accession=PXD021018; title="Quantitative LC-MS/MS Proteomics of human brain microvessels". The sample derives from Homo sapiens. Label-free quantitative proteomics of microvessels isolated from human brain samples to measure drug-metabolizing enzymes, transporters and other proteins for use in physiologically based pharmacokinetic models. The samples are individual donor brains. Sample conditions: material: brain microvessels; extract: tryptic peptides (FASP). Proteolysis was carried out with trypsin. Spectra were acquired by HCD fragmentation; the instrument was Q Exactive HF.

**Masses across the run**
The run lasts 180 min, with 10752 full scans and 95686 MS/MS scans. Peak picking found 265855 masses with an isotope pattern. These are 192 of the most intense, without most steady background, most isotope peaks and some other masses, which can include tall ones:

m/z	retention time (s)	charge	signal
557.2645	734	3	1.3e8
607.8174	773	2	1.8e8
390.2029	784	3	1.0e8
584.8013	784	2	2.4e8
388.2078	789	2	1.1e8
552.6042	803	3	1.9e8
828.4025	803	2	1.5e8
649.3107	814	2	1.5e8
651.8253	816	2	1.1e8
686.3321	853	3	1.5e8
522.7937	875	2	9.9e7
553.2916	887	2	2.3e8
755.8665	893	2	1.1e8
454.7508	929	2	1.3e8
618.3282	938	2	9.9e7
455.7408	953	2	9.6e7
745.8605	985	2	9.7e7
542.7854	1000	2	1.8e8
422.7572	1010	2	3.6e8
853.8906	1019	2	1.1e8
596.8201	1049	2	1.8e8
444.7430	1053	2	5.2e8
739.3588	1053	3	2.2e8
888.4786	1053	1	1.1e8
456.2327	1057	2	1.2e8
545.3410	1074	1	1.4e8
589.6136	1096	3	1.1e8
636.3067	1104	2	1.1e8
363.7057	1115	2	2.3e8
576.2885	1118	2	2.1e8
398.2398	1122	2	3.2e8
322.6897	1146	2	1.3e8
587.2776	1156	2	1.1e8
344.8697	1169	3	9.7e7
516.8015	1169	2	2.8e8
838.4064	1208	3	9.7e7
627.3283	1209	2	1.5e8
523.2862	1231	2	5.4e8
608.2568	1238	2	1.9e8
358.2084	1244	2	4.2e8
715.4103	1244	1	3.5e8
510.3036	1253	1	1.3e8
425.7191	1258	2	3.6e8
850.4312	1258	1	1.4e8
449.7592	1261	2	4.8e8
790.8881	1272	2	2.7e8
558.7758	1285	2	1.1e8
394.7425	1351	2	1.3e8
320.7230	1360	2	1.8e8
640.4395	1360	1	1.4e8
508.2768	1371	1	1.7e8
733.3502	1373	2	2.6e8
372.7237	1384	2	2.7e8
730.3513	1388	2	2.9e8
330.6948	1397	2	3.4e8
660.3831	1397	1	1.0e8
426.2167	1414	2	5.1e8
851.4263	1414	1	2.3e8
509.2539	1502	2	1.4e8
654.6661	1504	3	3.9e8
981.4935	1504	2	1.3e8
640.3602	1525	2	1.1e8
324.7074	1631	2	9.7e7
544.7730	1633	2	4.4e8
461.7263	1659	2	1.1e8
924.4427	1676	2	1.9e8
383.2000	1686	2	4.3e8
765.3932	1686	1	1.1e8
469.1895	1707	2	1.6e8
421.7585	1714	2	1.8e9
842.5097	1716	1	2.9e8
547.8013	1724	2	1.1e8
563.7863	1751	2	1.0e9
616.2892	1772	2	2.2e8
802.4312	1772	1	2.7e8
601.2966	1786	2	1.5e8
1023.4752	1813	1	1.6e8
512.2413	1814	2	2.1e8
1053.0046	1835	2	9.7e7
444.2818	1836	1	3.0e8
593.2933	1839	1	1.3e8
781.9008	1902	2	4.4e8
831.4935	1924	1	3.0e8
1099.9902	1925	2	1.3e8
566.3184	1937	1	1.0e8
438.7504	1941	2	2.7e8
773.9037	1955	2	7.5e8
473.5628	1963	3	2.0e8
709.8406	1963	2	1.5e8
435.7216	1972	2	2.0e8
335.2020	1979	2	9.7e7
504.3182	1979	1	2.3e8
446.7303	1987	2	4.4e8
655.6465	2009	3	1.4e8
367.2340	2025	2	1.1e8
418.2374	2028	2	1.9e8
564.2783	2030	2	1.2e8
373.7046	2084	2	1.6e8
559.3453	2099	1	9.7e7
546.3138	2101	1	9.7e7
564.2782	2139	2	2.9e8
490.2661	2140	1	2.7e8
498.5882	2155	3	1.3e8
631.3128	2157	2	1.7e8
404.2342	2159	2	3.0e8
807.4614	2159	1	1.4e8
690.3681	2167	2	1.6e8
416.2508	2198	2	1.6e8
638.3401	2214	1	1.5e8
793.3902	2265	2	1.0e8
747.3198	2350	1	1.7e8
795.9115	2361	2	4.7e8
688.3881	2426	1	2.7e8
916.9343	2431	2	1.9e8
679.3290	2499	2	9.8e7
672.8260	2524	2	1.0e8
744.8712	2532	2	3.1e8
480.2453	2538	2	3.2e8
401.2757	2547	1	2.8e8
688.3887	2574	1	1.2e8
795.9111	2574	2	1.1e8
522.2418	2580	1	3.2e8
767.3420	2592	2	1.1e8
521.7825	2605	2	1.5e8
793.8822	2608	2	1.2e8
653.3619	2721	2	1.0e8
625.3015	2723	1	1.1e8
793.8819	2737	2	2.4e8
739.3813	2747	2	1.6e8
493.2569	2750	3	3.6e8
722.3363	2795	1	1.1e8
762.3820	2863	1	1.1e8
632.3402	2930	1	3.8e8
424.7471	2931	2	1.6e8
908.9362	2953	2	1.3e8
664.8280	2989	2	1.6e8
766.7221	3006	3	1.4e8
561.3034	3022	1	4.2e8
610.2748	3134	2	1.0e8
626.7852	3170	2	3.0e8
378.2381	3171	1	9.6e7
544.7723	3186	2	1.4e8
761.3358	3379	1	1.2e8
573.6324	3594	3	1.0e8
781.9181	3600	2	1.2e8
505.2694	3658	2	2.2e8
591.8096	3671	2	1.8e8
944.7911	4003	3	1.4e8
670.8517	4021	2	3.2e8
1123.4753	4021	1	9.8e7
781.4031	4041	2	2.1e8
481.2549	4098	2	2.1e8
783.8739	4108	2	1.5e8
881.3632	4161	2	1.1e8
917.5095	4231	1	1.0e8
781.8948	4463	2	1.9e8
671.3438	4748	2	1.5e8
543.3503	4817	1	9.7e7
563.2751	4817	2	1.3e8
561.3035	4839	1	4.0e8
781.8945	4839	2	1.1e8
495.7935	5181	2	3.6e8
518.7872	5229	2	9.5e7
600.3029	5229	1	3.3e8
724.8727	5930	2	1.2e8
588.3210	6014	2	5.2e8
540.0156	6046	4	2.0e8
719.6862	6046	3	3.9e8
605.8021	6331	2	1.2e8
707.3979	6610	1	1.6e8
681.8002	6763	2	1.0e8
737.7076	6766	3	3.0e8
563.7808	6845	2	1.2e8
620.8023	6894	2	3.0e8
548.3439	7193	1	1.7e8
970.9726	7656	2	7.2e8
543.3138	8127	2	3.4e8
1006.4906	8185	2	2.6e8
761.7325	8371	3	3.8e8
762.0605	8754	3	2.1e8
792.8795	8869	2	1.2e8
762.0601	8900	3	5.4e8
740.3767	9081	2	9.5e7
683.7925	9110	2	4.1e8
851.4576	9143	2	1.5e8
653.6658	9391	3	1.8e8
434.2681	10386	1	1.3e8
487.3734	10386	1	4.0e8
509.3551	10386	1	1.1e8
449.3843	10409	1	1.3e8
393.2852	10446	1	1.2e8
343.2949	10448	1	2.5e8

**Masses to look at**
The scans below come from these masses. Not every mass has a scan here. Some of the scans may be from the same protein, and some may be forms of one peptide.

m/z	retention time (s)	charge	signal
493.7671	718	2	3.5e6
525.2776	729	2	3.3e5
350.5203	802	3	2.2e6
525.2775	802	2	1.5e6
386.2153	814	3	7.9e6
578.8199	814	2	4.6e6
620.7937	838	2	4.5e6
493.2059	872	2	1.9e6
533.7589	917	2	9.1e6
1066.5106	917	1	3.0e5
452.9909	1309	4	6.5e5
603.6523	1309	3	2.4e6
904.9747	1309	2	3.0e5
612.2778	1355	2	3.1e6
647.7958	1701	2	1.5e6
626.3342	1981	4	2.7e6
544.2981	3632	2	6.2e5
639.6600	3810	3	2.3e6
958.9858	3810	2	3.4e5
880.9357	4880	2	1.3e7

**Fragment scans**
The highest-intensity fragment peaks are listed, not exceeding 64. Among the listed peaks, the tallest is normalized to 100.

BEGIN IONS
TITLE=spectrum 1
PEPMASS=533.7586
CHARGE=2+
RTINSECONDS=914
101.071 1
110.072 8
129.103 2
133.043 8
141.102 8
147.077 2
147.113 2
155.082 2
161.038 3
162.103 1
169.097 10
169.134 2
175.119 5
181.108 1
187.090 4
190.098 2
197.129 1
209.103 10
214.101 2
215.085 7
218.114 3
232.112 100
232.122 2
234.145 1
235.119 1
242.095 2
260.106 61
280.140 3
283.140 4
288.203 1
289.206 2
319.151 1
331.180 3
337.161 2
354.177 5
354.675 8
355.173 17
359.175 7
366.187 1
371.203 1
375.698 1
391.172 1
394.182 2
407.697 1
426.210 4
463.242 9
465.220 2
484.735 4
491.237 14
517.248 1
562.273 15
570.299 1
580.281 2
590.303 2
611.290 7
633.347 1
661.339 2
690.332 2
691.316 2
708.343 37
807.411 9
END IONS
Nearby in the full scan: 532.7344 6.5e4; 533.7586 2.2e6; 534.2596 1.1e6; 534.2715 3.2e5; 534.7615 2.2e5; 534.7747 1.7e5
Leading candidate: C(cam)VVPGQAHAQ
Conf.: secure, 99%
Peak assignments: 147.077: y1, 218.114: y2, 355.173: y3, 426.210: y4, 611.290: y6, 708.343: y7, 354.675: y7^2, 807.411: y8, 260.106: b2, 359.175: b3, 337.161: y3-18, 691.316: y7-17, 242.095: b2-18, 133.043: a1, 232.112: a2, 331.180: a3, 155.082: internal PG, 169.134: internal VP-28, 181.108: internal AH-28, 197.129: internal VP, 209.103: internal AH, 280.140: internal AHA, 283.140: internal PGQ, 354.177: internal PGQA, 394.182: internal GQAH, 491.237: internal PGQAH, 562.273: internal PGQAHA, 101.071: immonium Q, 110.072: immonium H

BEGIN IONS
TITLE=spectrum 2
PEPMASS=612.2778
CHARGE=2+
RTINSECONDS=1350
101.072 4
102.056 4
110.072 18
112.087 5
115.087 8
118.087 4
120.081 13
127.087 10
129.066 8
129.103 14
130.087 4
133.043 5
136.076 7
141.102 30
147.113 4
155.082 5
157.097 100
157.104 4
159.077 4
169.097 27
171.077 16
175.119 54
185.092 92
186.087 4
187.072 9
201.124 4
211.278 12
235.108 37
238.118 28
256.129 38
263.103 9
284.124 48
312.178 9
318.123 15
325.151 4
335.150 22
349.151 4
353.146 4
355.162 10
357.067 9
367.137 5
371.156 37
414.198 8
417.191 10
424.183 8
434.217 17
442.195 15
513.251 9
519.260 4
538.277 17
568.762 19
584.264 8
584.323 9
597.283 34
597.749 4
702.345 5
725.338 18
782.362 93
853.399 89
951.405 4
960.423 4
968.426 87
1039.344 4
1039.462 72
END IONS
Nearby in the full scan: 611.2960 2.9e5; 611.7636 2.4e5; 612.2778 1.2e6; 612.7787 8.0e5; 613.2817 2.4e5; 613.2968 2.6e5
Leading candidate: SPADAGQYVC(cam)R
Conf.: secure, 99%
Peak assignments: 175.119: y1, 335.150: y2, 434.217: y3, 597.283: y4, 725.338: y5, 782.362: y6, 853.399: y7, 968.426: y8, 1039.462: y9, 568.762: y10^2, 185.092: b2, 256.129: b3, 371.156: b4, 442.195: b5, 318.123: y2-17, 417.191: y3-17, 951.405: y8-17, 238.118: b3-18, 353.146: b4-18, 424.183: b5-18, 157.097: a2, 414.198: a5, 129.066: internal AG, 141.102: internal PA-28, 159.077: internal AD-28, 169.097: internal PA, 186.087: internal GQ, 187.072: internal AD, 284.124: internal PAD, 349.151: internal GQY, 355.162: internal PADA, 101.072: immonium Q, 112.087: immonium R-17, 133.043: immonium C(cam), 136.076: immonium Y

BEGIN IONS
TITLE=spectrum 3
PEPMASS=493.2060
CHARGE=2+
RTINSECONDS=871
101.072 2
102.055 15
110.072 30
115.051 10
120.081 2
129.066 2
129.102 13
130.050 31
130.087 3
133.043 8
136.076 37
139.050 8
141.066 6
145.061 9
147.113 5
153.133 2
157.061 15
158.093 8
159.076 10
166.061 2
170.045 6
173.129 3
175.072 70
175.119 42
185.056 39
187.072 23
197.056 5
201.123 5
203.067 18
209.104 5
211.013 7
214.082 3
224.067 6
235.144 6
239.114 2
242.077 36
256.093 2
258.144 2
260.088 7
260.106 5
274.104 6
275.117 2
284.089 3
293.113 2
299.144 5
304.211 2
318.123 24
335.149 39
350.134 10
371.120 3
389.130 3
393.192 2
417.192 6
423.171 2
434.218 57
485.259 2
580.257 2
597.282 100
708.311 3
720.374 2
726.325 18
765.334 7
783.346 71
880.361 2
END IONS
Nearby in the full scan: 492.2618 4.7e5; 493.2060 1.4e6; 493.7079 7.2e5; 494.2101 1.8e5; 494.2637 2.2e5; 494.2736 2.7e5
Leading candidate: DSGEYVC(cam)R
Conf.: secure, 99%
Peak assignments: 175.119: y1, 335.149: y2, 434.218: y3, 597.282: y4, 299.144: y4^2, 726.325: y5, 783.346: y6, 203.067: b2, 260.088: b3, 389.130: b4, 158.093: y1-17, 318.123: y2-17, 417.192: y3-17, 580.257: y4-17, 708.311: y5-18, 765.334: y6-18, 185.056: b2-18, 242.077: b3-18, 371.120: b4-18, 175.072: a2, 145.061: internal SG, 159.076: internal GE-28, 187.072: internal GE, 256.093: internal SGE-18, 260.106: internal VC(cam), 274.104: internal SGE, 293.113: internal EY, 350.134: internal GEY, 423.171: internal YVC(cam), 102.055: immonium E, 133.043: immonium C(cam), 136.076: immonium Y

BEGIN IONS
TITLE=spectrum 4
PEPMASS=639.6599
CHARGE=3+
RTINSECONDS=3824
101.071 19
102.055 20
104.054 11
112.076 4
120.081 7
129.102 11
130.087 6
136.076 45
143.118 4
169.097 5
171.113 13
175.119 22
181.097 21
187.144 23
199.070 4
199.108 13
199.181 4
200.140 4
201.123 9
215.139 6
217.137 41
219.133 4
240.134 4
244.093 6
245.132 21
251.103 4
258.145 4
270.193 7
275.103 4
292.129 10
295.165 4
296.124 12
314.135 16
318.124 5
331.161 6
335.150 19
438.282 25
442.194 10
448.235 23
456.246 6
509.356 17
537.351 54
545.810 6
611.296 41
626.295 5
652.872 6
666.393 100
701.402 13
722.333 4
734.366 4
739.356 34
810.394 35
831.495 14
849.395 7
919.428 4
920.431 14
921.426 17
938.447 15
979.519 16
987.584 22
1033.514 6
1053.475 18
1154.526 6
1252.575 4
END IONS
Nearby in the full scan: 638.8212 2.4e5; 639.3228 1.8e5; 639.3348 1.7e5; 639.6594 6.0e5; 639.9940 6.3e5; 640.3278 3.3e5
Leading candidate: RLPAVEPTDQAQYLC(cam)R
Conf.: secure, 99%
Peak assignments: 175.119: y1, 335.150: y2, 448.235: y3, 611.296: y4, 739.356: y5, 810.394: y6, 938.447: y7, 1053.475: y8, 1154.526: y9, 626.295: y10^2, 270.193: b2, 438.282: b4, 537.351: b5, 666.393: b6, 979.519: b9, 318.124: y2-17, 722.333: y5-17, 921.426: y7-17, 509.356: a5, 143.118: internal AV-28, 169.097: internal PA, 171.113: internal AV, 181.097: internal PT-18, 199.108: internal PT, 244.093: internal DQ, 292.129: internal QY, 296.124: internal PTD-18, 314.135: internal PTD, 442.194: internal PTDQ, 101.071: immonium Q, 102.055: immonium E, 136.076: immonium Y

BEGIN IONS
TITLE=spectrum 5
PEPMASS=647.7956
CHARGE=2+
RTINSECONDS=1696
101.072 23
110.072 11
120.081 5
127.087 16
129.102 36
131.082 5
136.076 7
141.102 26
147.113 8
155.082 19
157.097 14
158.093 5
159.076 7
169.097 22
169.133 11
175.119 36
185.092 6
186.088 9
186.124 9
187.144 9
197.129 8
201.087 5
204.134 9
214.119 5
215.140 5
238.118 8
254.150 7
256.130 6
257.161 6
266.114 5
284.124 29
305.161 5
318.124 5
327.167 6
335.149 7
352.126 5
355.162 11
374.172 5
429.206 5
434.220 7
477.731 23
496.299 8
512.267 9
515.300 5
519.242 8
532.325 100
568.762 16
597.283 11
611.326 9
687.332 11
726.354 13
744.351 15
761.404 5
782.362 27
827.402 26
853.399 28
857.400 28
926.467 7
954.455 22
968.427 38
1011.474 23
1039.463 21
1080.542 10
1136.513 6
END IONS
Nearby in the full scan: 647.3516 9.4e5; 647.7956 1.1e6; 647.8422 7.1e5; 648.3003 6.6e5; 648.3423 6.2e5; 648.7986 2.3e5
Relative to scan 2, the neutral mass is about 71.04 Da heavier. The peaks in common include that scan's y2, y3, y4, y6, y7, y8, y9 and y10^2. Shifted by that mass: scan 2's b2 to 256.130 (b3 here), b3 to 327.167 (b4 here).
Leading candidate: ASPADAGQYVC(cam)R
Conf.: secure, 99%
Peak assignments: 175.119: y1, 335.149: y2, 434.220: y3, 597.283: y4, 782.362: y6, 853.399: y7, 968.427: y8, 1039.463: y9, 1136.513: y10, 568.762: y10^2, 159.076: b2, 256.130: b3, 327.167: b4, 158.093: y1-17, 318.124: y2-17, 238.118: b3-18, 131.082: a2, 284.124: internal PAD, 355.162: internal PADA, 101.072: immonium Q, 136.076: immonium Y

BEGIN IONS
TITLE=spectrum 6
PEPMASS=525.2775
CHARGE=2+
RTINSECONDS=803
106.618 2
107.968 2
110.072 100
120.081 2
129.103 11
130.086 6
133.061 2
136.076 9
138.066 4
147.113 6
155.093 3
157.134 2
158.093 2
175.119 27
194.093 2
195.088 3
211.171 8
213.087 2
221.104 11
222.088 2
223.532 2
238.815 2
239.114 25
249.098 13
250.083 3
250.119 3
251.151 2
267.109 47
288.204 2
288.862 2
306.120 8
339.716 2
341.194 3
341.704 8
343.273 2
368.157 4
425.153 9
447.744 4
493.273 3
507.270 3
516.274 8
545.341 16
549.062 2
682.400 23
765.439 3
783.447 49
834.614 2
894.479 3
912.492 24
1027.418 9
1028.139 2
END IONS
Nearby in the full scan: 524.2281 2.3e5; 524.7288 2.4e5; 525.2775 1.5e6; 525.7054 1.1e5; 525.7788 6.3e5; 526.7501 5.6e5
Leading candidate: HQ(deam)THGSLLR
Conf.: secure, 99%
Peak assignments: 175.119: y1, 288.204: y2, 545.341: y5, 682.400: y6, 341.704: y6^2, 783.447: y7, 912.492: y8, 267.109: b2, 368.157: b3, 158.093: y1-17, 765.439: y7-18, 894.479: y8-18, 447.744: y8-18^2, 249.098: b2-18, 250.083: b2-17, 239.114: a2, 516.274: parent-18^2, 195.088: internal HG, 110.072: immonium H

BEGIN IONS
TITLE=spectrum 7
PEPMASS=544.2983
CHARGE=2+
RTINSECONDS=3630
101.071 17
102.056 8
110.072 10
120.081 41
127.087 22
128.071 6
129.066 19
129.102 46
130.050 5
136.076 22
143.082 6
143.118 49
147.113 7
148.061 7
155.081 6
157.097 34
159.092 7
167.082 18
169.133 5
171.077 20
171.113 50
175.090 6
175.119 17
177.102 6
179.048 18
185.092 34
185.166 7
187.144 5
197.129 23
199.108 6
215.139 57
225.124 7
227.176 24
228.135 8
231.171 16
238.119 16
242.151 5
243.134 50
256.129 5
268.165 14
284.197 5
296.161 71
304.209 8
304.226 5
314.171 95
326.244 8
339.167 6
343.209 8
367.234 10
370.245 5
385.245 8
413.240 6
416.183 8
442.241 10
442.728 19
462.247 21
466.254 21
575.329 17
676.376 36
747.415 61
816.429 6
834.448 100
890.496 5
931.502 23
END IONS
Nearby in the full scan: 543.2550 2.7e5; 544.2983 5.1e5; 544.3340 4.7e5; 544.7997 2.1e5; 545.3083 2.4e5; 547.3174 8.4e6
Leading candidate: GVPSATITWR
Conf.: secure, 99%
Peak assignments: 175.119: y1, 462.247: y3, 575.329: y4, 676.376: y5, 747.415: y6, 834.448: y7, 931.502: y8, 466.254: y8^2, 157.097: b2, 816.429: y7-18, 129.102: a2, 238.119: internal PSA-18, 256.129: internal PSA, 159.092: immonium W

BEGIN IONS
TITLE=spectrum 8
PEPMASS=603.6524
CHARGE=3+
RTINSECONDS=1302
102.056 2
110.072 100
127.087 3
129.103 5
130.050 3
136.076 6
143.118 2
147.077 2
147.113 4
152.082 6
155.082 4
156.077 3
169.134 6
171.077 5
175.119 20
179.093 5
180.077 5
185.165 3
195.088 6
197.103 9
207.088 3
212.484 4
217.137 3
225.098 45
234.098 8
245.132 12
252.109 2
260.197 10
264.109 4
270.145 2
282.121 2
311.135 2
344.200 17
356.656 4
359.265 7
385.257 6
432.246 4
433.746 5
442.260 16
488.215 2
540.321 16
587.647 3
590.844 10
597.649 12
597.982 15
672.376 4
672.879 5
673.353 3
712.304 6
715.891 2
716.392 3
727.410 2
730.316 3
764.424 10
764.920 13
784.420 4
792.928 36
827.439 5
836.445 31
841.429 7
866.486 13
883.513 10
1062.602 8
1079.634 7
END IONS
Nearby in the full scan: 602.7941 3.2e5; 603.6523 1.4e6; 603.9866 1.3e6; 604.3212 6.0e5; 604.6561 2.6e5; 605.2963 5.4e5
Leading candidate: HSGPSYTPVPGSTRPIR
Conf.: secure, 99%
Peak assignments: 175.119: y1, 385.257: y3, 883.513: y8, 442.260: y8^2, 1079.634: y10, 540.321: y10^2, 590.844: y11^2, 672.376: y12^2, 715.891: y13^2, 764.424: y14^2, 792.928: y15^2, 836.445: y16^2, 225.098: b2, 282.121: b3, 730.316: b7, 866.486: y8-17, 433.746: y8-17^2, 1062.602: y10-17, 784.420: y15-17^2, 827.439: y16-18^2, 207.088: b2-18, 264.109: b3-18, 712.304: b7-18, 356.656: b7-18^2, 197.103: a2, 597.649: parent-18^3, 597.982: parent-17^3, 127.087: internal GP-28, 155.082: internal GP, 110.072: immonium H, 136.076: immonium Y, 672.879: y12^2 13C, 716.392: y13^2 13C, 764.920: y14^2 13C

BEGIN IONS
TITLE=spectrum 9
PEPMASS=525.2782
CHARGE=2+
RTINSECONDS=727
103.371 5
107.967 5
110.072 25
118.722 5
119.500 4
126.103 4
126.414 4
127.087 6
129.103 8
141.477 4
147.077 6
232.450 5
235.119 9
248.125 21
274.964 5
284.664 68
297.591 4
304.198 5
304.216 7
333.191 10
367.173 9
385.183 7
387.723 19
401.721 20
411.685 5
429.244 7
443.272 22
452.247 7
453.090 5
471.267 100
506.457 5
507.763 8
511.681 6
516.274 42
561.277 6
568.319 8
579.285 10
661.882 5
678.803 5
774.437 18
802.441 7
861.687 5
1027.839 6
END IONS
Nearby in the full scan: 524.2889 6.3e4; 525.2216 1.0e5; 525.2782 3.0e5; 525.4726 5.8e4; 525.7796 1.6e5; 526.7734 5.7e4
Leading candidate: RGGSLPPHTQ
Conf.: secure, 98%
Peak assignments: 147.077: y1, 248.125: y2, 385.183: y3, 579.285: y5, 471.267: b5, 568.319: b6, 284.664: b6^2, 333.191: b7^2, 802.441: b8, 401.721: b8^2, 452.247: b9^2, 367.173: y3-18, 561.277: y5-18, 443.272: a5, 774.437: a8, 516.274: parent-18^2, 235.119: internal PH, 110.072: immonium H

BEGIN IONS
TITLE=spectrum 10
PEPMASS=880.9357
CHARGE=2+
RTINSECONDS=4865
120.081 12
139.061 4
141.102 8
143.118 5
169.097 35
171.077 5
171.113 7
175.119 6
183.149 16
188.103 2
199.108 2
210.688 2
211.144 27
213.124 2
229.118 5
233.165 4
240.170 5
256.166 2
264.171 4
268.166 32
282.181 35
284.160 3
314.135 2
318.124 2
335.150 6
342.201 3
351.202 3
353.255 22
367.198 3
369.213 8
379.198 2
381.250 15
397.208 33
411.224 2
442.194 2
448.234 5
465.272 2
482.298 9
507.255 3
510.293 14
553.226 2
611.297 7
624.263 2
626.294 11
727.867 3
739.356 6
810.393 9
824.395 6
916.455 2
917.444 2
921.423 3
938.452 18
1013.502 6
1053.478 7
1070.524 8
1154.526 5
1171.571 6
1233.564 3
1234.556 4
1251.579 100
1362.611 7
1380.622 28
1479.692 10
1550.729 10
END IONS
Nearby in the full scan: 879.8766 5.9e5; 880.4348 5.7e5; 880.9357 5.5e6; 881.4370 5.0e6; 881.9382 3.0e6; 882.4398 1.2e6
Relative to scan 4, the neutral mass is about 156.10 Da lighter. Recurring here: that scan's y3, y4, y5, y6, y7, y8, y9 and y10^2. Shifted by that mass: scan 4's b4 to 282.181 (b3 here), b5 to 381.250 (b4 here), b6 to 510.293 (b5 here).
Leading candidate: LPAVEPTDQAQYLC(cam)R
Conf.: secure, 99%
Peak assignments: 175.119: y1, 335.150: y2, 448.234: y3, 611.297: y4, 739.356: y5, 810.393: y6, 938.452: y7, 1053.478: y8, 1154.526: y9, 1251.579: y10, 626.294: y10^2, 1380.622: y11, 1479.692: y12, 1550.729: y13, 824.395: y14^2, 211.144: b2, 282.181: b3, 381.250: b4, 510.293: b5, 318.124: y2-17, 921.423: y7-17, 1233.564: y10-18, 1234.556: y10-17, 1362.611: y11-18, 264.171: b3-18, 183.149: a2, 353.255: a4, 482.298: a5, 141.102: internal PA-28, 143.118: internal AV-28, 169.097: internal PA, 171.113: internal AV, 199.108: internal PT, 229.118: internal VE, 268.166: internal PAV, 314.135: internal PTD, 397.208: internal PAVE, 442.194: internal PTDQ

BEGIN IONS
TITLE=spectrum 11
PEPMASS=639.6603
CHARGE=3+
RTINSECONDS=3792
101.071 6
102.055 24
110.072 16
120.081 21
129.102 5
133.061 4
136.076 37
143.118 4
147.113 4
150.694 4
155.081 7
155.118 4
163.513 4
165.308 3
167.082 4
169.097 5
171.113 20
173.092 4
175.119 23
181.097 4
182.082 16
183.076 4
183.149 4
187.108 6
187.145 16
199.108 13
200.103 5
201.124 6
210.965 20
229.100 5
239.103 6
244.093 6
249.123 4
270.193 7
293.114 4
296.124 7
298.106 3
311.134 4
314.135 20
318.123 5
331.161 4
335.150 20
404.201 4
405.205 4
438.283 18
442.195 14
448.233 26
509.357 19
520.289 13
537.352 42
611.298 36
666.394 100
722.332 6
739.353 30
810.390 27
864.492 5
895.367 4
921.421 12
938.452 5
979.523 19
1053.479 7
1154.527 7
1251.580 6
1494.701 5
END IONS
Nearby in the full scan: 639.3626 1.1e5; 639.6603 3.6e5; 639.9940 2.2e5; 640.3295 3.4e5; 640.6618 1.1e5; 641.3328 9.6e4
The same precursor as scan 4. Recurring here: that scan's y2, y3, y4, y5, y6, y7, y8 and y9.
Leading candidate: RLPAVEPTDQAQYLC(cam)R
Conf.: secure, 99%
Peak assignments: 175.119: y1, 335.150: y2, 448.233: y3, 611.298: y4, 739.353: y5, 810.390: y6, 938.452: y7, 1053.479: y8, 1154.527: y9, 1251.580: y10, 270.193: b2, 438.283: b4, 537.352: b5, 666.394: b6, 864.492: b8, 979.523: b9, 318.123: y2-17, 722.332: y5-17, 921.421: y7-17, 509.357: a5, 143.118: internal AV-28, 169.097: internal PA, 171.113: internal AV, 181.097: internal PT-18, 199.108: internal PT, 200.103: internal QA, 244.093: internal DQ, 296.124: internal PTD-18, 314.135: internal PTD, 442.195: internal PTDQ, 101.071: immonium Q, 102.055: immonium E, 136.076: immonium Y

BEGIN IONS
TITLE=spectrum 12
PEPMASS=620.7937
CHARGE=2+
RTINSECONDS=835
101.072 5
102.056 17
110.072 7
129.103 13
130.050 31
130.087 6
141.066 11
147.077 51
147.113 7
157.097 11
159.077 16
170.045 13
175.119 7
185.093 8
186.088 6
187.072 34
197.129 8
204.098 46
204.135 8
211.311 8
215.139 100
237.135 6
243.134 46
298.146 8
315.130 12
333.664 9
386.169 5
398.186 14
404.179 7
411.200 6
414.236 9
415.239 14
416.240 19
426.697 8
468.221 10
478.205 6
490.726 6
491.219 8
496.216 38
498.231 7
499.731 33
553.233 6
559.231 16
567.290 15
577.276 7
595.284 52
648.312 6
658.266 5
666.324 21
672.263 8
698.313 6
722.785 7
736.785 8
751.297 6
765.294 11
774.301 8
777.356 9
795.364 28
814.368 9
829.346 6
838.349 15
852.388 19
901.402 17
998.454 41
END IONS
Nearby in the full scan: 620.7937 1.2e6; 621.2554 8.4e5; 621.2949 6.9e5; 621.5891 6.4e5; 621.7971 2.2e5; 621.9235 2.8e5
Leading candidate: IEPSSSHVAEGQ
Conf.: secure, 99%
Peak assignments: 147.077: y1, 204.098: y2, 404.179: y4, 814.368: y8, 901.402: y9, 998.454: y10, 499.731: y10^2, 243.134: b2, 130.050: y1-17, 186.088: y2-18, 187.072: y2-17, 315.130: y3-18, 386.169: y4-18, 490.726: y10-18^2, 491.219: y10-17^2, 215.139: a2, 157.097: internal PS-28, 185.093: internal PS, 237.135: internal HV, 411.200: internal SSHV, 496.216: internal PSSSH, 595.284: internal PSSSHV, 101.072: immonium Q, 102.056: immonium E, 110.072: immonium H

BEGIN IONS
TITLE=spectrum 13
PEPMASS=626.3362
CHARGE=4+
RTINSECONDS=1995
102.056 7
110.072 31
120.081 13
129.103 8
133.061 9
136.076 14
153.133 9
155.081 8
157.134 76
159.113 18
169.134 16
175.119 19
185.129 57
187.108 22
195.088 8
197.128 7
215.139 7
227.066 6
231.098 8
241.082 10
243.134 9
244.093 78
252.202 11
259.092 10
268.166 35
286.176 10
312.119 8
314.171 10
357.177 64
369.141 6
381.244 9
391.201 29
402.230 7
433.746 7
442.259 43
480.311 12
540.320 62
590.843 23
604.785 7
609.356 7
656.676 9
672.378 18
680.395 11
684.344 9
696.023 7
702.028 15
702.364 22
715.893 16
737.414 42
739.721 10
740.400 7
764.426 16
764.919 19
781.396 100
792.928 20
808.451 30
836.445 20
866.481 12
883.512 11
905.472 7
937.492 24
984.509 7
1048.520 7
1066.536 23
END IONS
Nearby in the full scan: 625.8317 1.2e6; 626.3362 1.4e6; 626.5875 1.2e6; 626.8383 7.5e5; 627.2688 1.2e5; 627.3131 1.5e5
Relative to scan 8, the neutral mass is about 693.38 Da heavier. Recurring here: scan 8's y8, y8^2, y10^2, y11^2, y12^2, y13^2, y15^2 and y16^2.
Leading candidate: VSVLHGTHSGPSYTPVPGSTRPIR
Conf.: secure, 99%
Peak assignments: 175.119: y1, 883.512: y8, 442.259: y8^2, 540.320: y10^2, 590.843: y11^2, 672.378: y12^2, 715.893: y13^2, 792.928: y15^2, 836.445: y16^2, 702.028: y20^3, 739.721: y21^3, 187.108: b2, 286.176: b3, 866.481: y8-17, 433.746: y8-17^2, 268.166: b3-18, 159.113: a2, 110.072: immonium H, 136.076: immonium Y, 702.364: y20^3 13C

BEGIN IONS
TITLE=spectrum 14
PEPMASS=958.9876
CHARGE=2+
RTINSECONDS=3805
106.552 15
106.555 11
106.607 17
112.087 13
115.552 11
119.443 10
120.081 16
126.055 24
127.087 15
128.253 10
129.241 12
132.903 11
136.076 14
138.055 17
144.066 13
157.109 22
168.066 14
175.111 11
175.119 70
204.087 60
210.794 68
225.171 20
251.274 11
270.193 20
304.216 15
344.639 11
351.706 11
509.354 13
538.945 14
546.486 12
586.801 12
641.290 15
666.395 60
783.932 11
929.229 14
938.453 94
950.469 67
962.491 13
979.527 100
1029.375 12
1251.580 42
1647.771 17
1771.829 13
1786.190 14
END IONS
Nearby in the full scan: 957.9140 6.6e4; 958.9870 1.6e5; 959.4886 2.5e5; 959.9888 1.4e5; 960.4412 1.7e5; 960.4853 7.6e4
Same neutral mass as scan 11, in a different charge state and at about the same time. Shared peaks include that scan's b2, b6, b9, y1, y7 and y10.
Leading candidate: RLPAVEPTDQAQYLC(cam)R
Conf.: favoured, 75%
Peak assignments: 175.119: y1, 938.453: y7, 1251.580: y10, 1647.771: y14, 270.193: b2, 666.395: b6, 979.527: b9, 157.109: y1-18, 962.491: b9-17, 950.469: parent-17^2, 641.290: internal PTDQAQ, 112.087: immonium R-17, 136.076: immonium Y

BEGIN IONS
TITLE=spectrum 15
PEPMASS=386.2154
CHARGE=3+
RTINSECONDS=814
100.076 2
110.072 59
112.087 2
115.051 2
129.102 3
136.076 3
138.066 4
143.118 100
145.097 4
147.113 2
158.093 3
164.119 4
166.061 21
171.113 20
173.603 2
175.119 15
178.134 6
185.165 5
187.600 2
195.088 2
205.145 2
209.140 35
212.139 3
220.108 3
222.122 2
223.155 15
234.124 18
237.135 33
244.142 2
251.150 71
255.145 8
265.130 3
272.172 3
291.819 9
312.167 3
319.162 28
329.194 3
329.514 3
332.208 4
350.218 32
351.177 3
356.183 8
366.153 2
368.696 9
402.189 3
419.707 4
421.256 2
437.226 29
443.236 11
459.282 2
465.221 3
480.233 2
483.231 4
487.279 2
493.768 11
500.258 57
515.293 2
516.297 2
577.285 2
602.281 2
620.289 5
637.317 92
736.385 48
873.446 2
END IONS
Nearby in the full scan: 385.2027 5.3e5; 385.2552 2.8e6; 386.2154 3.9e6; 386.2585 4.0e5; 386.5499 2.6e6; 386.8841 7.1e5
Leading candidate: AVLHVHGGGGPR
Conf.: secure, 99%
Peak assignments: 175.119: y1, 272.172: y2, 329.194: y3, 443.236: y5, 222.122: y5^2, 500.258: y6, 637.317: y7, 319.162: y7^2, 736.385: y8, 368.696: y8^2, 873.446: y9, 437.226: y9^2, 291.819: y9^3, 493.768: y10^2, 329.514: y10^3, 171.113: b2, 421.256: b4, 158.093: y1-17, 255.145: y2-17, 312.167: y3-17, 483.231: y6-17, 620.289: y7-17, 143.118: a2, 115.051: internal GG, 195.088: internal HG, 209.140: internal HV-28, 223.155: internal LH-28, 237.135: internal HV, 251.150: internal LH, 350.218: internal VLH, 351.177: internal VHGG, 487.279: internal LHVH, 110.072: immonium H, 112.087: immonium R-17

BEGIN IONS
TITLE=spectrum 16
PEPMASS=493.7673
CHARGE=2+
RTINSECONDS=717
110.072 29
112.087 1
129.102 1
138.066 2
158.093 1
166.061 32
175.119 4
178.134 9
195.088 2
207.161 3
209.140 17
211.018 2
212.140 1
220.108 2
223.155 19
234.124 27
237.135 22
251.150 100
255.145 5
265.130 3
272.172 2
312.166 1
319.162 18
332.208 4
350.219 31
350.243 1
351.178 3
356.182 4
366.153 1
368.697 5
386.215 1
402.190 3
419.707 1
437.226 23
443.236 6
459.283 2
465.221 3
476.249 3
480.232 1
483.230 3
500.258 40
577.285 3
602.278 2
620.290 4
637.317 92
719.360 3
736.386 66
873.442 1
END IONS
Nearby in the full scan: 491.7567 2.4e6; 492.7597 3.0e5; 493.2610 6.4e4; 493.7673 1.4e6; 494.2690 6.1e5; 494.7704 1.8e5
Relative to scan 15, the neutral mass is about 170.10 Da lighter. Shared peaks include scan 15's y5, y6, y7, y7^2, y8, y8^2, y9 and y9^2. Moved by the same mass: scan 15's b4 to 251.150 (b2 here).
Leading candidate: LHVHGGGGPR
Conf.: secure, 99%
Peak assignments: 175.119: y1, 272.172: y2, 386.215: y4, 443.236: y5, 500.258: y6, 637.317: y7, 319.162: y7^2, 736.386: y8, 368.697: y8^2, 873.442: y9, 437.226: y9^2, 251.150: b2, 350.219: b3, 158.093: y1-17, 255.145: y2-17, 312.166: y3-17, 483.230: y6-17, 620.290: y7-17, 719.360: y8-17, 332.208: b3-18, 223.155: a2, 195.088: internal HG, 209.140: internal HV-28, 237.135: internal HV, 351.178: internal VHGG, 110.072: immonium H, 112.087: immonium R-17

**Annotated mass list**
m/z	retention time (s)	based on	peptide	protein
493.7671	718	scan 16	LHVHGGGGPR	HSPG2
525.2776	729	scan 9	RGGSLPPHTQ	HSPG2
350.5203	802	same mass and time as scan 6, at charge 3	HQ(deam)THGSLLR	HSPG2
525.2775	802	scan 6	HQ(deam)THGSLLR	HSPG2
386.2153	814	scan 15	AVLHVHGGGGPR	HSPG2
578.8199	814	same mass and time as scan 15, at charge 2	AVLHVHGGGGPR	HSPG2
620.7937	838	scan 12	IEPSSSHVAEGQ	HSPG2
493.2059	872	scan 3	DSGEYVC(cam)R	HSPG2
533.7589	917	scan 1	C(cam)VVPGQAHAQ	HSPG2
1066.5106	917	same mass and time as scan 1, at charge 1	C(cam)VVPGQAHAQ	HSPG2
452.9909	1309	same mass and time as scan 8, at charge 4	HSGPSYTPVPGSTRPIR	HSPG2
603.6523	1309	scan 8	HSGPSYTPVPGSTRPIR	HSPG2
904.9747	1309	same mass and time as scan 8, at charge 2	HSGPSYTPVPGSTRPIR	HSPG2
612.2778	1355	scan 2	SPADAGQYVC(cam)R	HSPG2
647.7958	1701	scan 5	ASPADAGQYVC(cam)R	HSPG2
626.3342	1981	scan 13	VSVLHGTHSGPSYTPVPGSTRPIR	HSPG2
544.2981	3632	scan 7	GVPSATITWR	HSPG2
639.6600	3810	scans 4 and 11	RLPAVEPTDQAQYLC(cam)R	HSPG2
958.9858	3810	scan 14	RLPAVEPTDQAQYLC(cam)R (uncertain)	HSPG2, if the peptide is right
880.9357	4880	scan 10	LPAVEPTDQAQYLC(cam)R	HSPG2

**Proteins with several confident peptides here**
- Scans 1, 2, 3, 4, 5, 6, 7, 8, 9, 10, 11, 12, 13, 15 and 16: 14 peptides of Basement membrane-specific heparan sulfate proteoglycan core protein (HSPG2, P98160). These scans cover residues 1919-1934, 1946-1957, 1981-1990, 2087-2096, 2111-2118, 2132-2167, 2173-2182, 2196-2204 and 2301-2312 of its 4391 residues. Scan 14 may belong here too.